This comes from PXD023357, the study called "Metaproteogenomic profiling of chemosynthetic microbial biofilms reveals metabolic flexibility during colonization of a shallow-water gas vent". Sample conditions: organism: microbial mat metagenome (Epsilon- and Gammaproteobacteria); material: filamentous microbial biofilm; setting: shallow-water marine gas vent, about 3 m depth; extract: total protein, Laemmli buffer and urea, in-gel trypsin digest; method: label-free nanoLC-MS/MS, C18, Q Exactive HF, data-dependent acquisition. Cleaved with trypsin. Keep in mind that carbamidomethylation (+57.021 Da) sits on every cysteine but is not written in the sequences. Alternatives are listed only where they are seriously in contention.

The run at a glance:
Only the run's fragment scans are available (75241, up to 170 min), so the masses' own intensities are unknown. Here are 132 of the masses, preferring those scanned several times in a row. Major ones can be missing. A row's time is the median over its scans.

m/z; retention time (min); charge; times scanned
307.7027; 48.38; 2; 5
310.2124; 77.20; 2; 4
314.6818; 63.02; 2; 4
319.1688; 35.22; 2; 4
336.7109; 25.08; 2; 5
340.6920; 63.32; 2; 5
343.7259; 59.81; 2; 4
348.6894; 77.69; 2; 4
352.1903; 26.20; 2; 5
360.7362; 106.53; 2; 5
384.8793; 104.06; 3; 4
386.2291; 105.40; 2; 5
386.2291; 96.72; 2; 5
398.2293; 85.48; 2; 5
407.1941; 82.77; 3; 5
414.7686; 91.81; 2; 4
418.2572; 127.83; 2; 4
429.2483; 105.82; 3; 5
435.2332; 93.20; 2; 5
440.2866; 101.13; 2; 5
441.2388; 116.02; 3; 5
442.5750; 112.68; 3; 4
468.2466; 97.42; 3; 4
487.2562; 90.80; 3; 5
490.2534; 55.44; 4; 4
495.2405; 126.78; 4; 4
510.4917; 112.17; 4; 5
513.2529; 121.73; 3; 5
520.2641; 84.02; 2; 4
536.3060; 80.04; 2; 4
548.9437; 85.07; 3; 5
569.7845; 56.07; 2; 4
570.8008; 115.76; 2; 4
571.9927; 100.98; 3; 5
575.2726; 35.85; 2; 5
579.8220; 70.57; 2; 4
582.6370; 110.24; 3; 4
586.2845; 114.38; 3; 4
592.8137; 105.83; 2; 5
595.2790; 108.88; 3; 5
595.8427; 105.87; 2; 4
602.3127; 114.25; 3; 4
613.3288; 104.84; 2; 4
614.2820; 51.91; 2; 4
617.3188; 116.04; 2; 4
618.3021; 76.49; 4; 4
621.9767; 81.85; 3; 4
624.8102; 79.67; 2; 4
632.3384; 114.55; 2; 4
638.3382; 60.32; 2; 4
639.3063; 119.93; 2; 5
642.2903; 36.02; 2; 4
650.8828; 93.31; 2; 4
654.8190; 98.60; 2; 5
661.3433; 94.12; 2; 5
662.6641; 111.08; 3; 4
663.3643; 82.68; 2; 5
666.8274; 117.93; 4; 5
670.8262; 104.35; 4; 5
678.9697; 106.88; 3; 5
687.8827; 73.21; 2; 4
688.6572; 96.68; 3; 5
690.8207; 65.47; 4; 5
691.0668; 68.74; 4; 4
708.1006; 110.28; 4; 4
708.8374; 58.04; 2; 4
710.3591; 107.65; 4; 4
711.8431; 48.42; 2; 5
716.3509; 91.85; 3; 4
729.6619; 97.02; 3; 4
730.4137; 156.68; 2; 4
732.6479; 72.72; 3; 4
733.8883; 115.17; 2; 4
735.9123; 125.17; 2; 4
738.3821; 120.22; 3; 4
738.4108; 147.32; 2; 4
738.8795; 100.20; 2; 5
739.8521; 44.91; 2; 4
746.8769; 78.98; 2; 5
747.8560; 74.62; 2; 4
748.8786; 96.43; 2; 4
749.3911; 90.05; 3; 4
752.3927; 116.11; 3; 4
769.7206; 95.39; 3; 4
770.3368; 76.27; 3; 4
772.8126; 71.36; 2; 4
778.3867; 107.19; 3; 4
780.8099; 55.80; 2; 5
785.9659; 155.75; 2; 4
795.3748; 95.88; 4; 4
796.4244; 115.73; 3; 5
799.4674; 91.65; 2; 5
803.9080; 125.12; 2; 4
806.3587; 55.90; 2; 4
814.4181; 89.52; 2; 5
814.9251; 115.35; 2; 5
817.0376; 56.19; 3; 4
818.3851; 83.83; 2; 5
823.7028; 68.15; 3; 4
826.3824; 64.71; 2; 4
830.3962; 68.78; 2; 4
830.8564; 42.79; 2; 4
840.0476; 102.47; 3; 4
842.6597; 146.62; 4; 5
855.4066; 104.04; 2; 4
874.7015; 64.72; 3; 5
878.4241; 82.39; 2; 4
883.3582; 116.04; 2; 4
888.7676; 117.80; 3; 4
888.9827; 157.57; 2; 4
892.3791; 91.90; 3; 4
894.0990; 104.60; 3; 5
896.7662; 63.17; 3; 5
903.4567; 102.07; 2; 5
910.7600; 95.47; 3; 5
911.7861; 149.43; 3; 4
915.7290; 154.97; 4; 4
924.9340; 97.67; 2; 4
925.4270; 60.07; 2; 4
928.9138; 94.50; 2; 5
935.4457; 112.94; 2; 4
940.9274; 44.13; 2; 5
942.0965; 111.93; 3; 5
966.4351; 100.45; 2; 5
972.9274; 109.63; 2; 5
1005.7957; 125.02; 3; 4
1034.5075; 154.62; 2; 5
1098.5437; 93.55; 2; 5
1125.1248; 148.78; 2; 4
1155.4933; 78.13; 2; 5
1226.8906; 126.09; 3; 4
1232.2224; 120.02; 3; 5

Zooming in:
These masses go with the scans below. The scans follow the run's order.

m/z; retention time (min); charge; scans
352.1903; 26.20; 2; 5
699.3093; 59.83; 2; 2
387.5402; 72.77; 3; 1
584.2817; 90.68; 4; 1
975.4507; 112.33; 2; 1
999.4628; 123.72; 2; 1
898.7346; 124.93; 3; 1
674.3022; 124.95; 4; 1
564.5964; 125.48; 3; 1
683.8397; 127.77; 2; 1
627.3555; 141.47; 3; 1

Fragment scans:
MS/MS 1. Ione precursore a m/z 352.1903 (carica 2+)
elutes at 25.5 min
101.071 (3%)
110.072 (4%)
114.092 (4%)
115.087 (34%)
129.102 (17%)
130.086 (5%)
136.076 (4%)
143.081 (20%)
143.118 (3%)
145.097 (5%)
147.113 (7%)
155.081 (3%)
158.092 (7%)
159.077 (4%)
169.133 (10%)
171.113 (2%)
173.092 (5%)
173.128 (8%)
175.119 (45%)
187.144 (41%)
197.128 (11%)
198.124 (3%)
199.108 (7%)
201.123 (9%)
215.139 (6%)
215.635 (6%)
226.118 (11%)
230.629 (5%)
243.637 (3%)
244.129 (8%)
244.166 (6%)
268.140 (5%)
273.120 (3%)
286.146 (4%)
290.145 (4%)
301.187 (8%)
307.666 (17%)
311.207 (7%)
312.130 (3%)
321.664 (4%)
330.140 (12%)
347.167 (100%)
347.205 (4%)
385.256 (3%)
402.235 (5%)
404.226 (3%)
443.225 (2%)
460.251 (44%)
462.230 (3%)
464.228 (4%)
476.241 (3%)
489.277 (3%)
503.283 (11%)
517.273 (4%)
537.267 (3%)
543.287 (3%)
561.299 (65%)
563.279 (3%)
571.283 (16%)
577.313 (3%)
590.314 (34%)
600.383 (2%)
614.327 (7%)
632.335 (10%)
Labelled peaks: nothing assigned
Possible sequences: no reliable match

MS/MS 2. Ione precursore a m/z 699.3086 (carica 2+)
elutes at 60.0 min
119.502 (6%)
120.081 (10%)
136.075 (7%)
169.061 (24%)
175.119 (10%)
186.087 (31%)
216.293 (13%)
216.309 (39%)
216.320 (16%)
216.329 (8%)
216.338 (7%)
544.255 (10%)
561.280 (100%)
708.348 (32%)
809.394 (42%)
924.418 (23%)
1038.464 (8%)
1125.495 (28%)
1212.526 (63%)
Labelled peaks: 175.12 is y1, 561.28 is y5, 708.35 is y6, 809.39 is y7, 924.42 is y8, 1038.46 is y9, 1125.50 is y10, 1212.53 is y11, 186.09 is b2, 544.26 is y5-NH3, 169.06 is b2-NH3, 120.08 is F immonium
Possible sequences: {"GQSSNDTFPTGMR": "secure"}

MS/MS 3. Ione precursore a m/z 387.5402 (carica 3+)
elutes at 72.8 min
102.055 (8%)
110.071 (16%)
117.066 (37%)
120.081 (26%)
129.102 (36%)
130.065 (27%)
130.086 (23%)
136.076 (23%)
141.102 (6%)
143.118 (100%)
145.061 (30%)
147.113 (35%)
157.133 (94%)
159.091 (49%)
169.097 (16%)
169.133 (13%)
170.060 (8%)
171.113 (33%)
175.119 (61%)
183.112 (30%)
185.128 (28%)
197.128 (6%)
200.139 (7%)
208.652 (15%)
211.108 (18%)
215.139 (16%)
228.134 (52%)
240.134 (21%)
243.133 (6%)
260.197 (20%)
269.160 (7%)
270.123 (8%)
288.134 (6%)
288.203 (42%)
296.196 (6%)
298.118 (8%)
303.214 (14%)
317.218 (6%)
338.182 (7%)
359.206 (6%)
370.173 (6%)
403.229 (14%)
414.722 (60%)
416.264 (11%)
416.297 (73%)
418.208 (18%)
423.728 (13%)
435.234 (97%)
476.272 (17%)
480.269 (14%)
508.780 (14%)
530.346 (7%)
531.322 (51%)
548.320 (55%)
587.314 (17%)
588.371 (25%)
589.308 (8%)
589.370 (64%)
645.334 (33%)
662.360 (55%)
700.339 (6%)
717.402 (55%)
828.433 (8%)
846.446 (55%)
Labelled peaks: 147.11 is y1, 303.21 is y2, 416.30 is y3, 208.65 is y3^2, 531.32 is y4, 717.40 is y5, 359.21 is y5^2, 846.45 is y6, 423.73 is y6^2, 480.27 is y7^2, 508.78 is y8^2, 145.06 is b2, 129.10 is y1-H2O, 130.09 is y1-NH3, 200.14 is y3-NH3^2, 828.43 is y6-H2O, 414.72 is y6-H2O^2, 117.07 is a2, 102.06 is E immonium, 159.09 is W immonium
Possible sequences: {"GSGIEWDLRK": "secure"}

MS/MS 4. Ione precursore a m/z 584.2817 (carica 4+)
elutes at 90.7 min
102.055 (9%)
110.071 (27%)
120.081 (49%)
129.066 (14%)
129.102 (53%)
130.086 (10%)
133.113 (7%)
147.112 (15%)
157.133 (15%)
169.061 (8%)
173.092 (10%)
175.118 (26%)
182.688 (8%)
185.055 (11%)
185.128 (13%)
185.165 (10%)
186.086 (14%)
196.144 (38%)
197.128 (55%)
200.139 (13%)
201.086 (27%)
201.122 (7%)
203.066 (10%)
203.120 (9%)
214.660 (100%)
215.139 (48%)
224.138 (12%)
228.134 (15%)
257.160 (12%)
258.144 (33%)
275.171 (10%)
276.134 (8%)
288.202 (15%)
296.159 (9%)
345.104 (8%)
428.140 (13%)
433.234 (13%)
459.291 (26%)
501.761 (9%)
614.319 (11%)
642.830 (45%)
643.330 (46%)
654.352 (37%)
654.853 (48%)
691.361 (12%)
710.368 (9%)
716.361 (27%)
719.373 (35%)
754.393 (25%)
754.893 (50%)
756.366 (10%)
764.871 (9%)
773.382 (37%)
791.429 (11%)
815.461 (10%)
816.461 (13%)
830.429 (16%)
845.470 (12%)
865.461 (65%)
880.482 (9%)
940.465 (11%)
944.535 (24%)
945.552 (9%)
Labelled peaks: 175.12 is y1, 288.20 is y2, 865.46 is y8, 433.23 is y8^2, 501.76 is y9^2, 614.32 is y11^2, 642.83 is y12^2, 716.36 is y13^2, 773.38 is y14^2, 345.10 is b3, 764.87 is y14-NH3^2, 428.14 is b4-H2O, 203.07 is a2, 110.07 is H immonium, 120.08 is F immonium, 643.33 is y12^2 isotope
Possible sequences: {"DDNTMVINFGPQHPSAHGQLR": "probable"}

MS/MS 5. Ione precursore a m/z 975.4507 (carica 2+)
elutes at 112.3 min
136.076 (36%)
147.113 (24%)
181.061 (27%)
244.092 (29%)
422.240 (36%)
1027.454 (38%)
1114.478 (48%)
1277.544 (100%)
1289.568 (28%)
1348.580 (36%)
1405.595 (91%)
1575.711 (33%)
Labelled peaks: 147.11 is y1, 422.24 is y4, 1027.45 is y10, 1114.48 is y11, 1277.54 is y12, 1348.58 is y13, 1405.60 is y14, 1575.71 is y16, 244.09 is b3-H2O, 136.08 is Y immonium
Possible sequences: {"SSSIGLGAYSGSNESMFGAK": "probable"}

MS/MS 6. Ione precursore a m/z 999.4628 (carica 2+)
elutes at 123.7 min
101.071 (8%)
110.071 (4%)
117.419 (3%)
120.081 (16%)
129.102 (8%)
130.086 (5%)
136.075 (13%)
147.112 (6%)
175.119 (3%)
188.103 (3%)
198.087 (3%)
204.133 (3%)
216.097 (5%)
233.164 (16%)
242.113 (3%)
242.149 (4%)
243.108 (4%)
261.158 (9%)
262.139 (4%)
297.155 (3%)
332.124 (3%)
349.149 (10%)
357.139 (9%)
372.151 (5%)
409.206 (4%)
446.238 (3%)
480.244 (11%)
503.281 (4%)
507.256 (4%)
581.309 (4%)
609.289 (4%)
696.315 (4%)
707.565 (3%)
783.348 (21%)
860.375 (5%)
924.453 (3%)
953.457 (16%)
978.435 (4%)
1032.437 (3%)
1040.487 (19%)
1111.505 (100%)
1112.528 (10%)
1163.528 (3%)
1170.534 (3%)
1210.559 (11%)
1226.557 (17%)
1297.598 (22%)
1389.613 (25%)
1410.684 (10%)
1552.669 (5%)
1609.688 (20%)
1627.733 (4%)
Labelled peaks: 147.11 is y1, 262.14 is y2, 409.21 is y3, 480.24 is y4, 609.29 is y5, 696.32 is y6, 783.35 is y7, 953.46 is y9, 1040.49 is y10, 1111.51 is y11, 1226.56 is y12, 1552.67 is y14, 1609.69 is y15, 261.16 is b2, 446.24 is b4, 1389.61 is b13, 129.10 is y1-H2O, 130.09 is y1-NH3, 860.38 is y16-H2O^2, 233.16 is a2, 198.09 is internal-ASG-H2O, 216.10 is internal-ASG, 242.15 is internal-LQ, 349.15 is internal-QGY, 101.07 is Q immonium, 120.08 is F immonium, 136.08 is Y immonium
Possible sequences: {"FLQGYYDASGISSEAFDK": "secure"}

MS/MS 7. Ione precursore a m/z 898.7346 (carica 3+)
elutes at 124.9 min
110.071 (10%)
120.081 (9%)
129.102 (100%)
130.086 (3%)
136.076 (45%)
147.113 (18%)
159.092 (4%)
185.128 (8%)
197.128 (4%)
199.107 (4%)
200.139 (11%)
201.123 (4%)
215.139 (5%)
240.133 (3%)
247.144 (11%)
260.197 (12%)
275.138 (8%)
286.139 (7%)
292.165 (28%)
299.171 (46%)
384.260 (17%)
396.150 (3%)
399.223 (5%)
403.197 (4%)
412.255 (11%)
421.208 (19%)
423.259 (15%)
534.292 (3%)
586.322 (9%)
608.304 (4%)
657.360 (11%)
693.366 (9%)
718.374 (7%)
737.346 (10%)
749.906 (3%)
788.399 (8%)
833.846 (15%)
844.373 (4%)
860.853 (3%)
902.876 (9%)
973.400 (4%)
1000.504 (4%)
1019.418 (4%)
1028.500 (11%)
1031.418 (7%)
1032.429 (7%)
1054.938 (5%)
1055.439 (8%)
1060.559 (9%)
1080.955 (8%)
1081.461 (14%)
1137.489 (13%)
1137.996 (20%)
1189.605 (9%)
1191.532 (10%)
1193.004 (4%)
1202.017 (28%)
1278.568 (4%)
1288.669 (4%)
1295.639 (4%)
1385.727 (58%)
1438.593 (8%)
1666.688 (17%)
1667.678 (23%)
Labelled peaks: 147.11 is y1, 260.20 is y2, 423.26 is y3, 586.32 is y4, 657.36 is y5, 788.40 is y6, 1191.53 is y9, 1278.57 is y10, 1438.59 is y11, 1666.69 is y13, 833.85 is y13^2, 1031.42 is y16^2, 1080.96 is y17^2, 1137.49 is y18^2, 1202.02 is y19^2, 844.37 is y20^3, 292.17 is b2, 421.21 is b3, 534.29 is b4, 1028.50 is b8, 860.85 is b14^2, 1019.42 is b16^2, 1054.94 is b17^2, 129.10 is y1-H2O, 130.09 is y1-NH3, 1193.00 is y19-H2O^2, 275.14 is b2-NH3, 403.20 is b3-H2O, 1000.50 is a8, 396.15 is internal-EEH, 110.07 is H immonium, 136.08 is Y immonium, 159.09 is W immonium, 1055.44 is b17^2 isotope, 1081.46 is y17^2 isotope, 1138.00 is y18^2 isotope, 1667.68 is y13 isotope
Possible sequences: {"YKELVEEHPMCSGCWMAYYIK": "secure"}

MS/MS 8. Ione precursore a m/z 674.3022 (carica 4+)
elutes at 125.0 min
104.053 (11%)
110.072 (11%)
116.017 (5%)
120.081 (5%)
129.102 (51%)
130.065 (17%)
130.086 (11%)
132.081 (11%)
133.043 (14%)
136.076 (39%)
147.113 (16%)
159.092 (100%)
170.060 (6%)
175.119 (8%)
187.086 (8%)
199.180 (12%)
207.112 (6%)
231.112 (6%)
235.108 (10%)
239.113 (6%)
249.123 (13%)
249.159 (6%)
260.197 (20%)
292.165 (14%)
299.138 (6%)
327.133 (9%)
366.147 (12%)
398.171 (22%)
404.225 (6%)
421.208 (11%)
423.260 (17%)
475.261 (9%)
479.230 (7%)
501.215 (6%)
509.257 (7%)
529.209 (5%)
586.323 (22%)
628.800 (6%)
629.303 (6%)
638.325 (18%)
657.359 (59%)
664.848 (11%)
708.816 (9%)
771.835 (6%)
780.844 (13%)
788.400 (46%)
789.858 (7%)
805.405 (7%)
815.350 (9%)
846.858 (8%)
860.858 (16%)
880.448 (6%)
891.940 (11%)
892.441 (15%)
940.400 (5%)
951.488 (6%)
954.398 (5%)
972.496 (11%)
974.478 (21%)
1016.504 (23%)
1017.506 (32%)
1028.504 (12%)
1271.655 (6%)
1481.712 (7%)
Same neutral mass as scan 7, at another charge and at about the same time. Recurring here: scan 7's b8, b14^2, y1, y2, y3, y4, y5 and y6.
Labelled peaks: 147.11 is y1, 260.20 is y2, 423.26 is y3, 586.32 is y4, 657.36 is y5, 788.40 is y6, 974.48 is y7, 292.17 is b2, 421.21 is b3, 1028.50 is b8, 628.80 is b10^2, 708.82 is b11^2, 780.84 is b13^2, 860.86 is b14^2, 129.10 is y1-H2O, 130.09 is y1-NH3, 479.23 is y7-NH3^2, 771.84 is b13-H2O^2, 207.11 is internal-AY-CO, 235.11 is internal-AY, 299.14 is internal-YY-CO, 327.13 is internal-YY, 366.15 is internal-MAY, 398.17 is internal-AYY, 529.21 is internal-MAYY, 104.05 is M immonium, 110.07 is H immonium, 133.04 is C(cam) immonium, 136.08 is Y immonium, 159.09 is W immonium, 629.30 is b10^2 isotope
Possible sequences: {"YKELVEEHPMCSGCWMAYYIK": "secure"}

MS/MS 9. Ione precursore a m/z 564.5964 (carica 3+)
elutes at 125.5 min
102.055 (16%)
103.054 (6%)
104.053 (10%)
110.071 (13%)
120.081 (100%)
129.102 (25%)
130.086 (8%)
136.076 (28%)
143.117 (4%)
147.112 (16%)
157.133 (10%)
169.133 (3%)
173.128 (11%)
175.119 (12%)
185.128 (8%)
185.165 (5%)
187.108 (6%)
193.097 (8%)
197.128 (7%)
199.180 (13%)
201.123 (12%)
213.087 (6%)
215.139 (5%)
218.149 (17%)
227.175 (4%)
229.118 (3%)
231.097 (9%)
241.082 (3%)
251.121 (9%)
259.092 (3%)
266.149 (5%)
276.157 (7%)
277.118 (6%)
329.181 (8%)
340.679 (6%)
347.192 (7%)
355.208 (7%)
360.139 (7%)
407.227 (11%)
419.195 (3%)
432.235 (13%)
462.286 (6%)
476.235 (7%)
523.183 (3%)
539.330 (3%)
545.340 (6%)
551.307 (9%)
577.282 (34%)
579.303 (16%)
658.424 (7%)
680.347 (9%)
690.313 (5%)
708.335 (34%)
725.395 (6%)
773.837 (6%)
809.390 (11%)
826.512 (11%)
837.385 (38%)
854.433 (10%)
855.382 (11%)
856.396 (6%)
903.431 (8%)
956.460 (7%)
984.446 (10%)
Labelled peaks: nothing assigned
Possible sequences: no confident match

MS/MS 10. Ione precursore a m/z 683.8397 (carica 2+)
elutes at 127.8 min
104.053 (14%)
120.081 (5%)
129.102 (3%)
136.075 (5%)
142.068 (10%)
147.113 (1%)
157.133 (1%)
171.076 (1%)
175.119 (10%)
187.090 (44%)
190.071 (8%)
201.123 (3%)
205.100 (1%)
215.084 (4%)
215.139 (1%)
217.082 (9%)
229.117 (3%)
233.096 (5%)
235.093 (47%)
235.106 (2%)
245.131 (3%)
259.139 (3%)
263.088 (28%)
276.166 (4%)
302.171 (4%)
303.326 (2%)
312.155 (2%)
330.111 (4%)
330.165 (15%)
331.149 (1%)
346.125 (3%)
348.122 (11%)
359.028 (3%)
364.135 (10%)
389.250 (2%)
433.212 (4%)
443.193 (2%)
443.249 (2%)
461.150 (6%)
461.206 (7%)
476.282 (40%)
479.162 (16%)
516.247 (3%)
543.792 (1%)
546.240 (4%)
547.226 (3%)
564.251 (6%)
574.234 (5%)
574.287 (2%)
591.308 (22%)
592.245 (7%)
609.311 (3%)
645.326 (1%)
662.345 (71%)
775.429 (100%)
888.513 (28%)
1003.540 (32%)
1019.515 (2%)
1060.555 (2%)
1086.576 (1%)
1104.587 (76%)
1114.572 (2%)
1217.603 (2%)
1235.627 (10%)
Labelled peaks: 175.12 is y1, 276.17 is y2, 389.25 is y3, 476.28 is y4, 591.31 is y5, 662.35 is y6, 775.43 is y7, 888.51 is y8, 1003.54 is y9, 1104.59 is y10, 1235.63 is y11, 263.09 is b2, 364.14 is b3, 479.16 is b4, 592.25 is b5, 259.14 is y2-NH3, 574.29 is y5-NH3, 1086.58 is y10-H2O, 543.79 is y10-H2O^2, 609.31 is y11-H2O^2, 346.13 is b3-H2O, 461.15 is b4-H2O, 574.23 is b5-H2O, 235.09 is a2, 564.25 is a5, 201.12 is internal-SL, 205.10 is internal-MT-CO, 215.08 is internal-MT-H2O, 215.14 is internal-LT, 217.08 is internal-TD, 229.12 is internal-DI, 233.10 is internal-MT, 302.17 is internal-SLT, 312.16 is internal-TDI-H2O, 330.11 is internal-MTD-H2O, 330.17 is internal-TDI, 348.12 is internal-MTD, 443.25 is internal-TDII, 461.21 is internal-MTDI, 104.05 is M immonium
Possible sequences: {"MMTDIIADSLTR": "secure"}

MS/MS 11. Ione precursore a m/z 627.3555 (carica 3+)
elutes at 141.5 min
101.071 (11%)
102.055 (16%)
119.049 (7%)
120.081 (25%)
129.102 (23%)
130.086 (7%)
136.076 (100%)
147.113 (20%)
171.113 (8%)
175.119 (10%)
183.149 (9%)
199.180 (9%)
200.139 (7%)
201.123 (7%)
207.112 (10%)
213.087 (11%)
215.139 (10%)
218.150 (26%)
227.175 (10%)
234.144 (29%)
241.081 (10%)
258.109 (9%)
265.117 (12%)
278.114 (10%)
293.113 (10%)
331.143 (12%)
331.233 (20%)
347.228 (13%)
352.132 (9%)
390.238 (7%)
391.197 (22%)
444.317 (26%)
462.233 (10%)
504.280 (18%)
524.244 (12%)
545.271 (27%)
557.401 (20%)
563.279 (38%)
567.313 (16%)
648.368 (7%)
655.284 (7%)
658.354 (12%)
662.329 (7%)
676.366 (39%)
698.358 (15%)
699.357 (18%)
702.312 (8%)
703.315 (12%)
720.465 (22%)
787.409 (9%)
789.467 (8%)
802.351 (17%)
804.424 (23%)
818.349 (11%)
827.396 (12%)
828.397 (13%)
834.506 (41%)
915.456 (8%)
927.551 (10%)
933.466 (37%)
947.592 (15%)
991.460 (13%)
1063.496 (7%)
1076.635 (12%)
Labelled peaks: 147.11 is y1, 218.15 is y2, 331.23 is y3, 444.32 is y4, 557.40 is y5, 720.47 is y6, 834.51 is y7, 947.59 is y8, 1076.64 is y9, 462.23 is b4, 563.28 is b5, 676.37 is b6, 804.42 is b7, 933.47 is b8, 662.33 is b11^2, 129.10 is y1-H2O, 130.09 is y1-NH3, 200.14 is y2-H2O, 201.12 is y2-NH3, 545.27 is b5-H2O, 658.35 is b6-H2O, 915.46 is b8-H2O, 648.37 is a6, 199.18 is internal-LL-CO, 215.14 is internal-TI, 227.18 is internal-LL, 258.11 is internal-QE, 278.11 is internal-NY, 390.24 is internal-YLL, 391.20 is internal-LNY, 504.28 is internal-LNYL, 101.07 is Q immonium, 102.06 is E immonium, 120.08 is F immonium, 136.08 is Y immonium
Possible sequences: {"KGEFTIQELNYLLIAK": "secure"}
Probable second peptide in the scan: VACIEEIAYEMGYISK/3 at m/z 625.97, with 171.11 is b2, 234.14 is y2, 331.14 is b3, 347.23 is y3, 567.31 is y5, 698.36 is y6, 702.31 is b6, 827.40 is y7

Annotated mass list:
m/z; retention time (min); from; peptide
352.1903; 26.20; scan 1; unknown
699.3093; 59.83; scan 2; GQSSNDTFPTGMR
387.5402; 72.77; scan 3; GSGIEWDLRK
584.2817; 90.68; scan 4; DDNTMVINFGPQHPSAHGQLR
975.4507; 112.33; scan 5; SSSIGLGAYSGSNESMFGAK
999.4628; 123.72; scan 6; FLQGYYDASGISSEAFDK
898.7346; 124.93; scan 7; YKELVEEHPMCSGCWMAYYIK
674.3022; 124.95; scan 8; YKELVEEHPMCSGCWMAYYIK
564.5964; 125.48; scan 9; unknown
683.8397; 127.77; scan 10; MMTDIIADSLTR
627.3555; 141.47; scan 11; KGEFTIQELNYLLIAK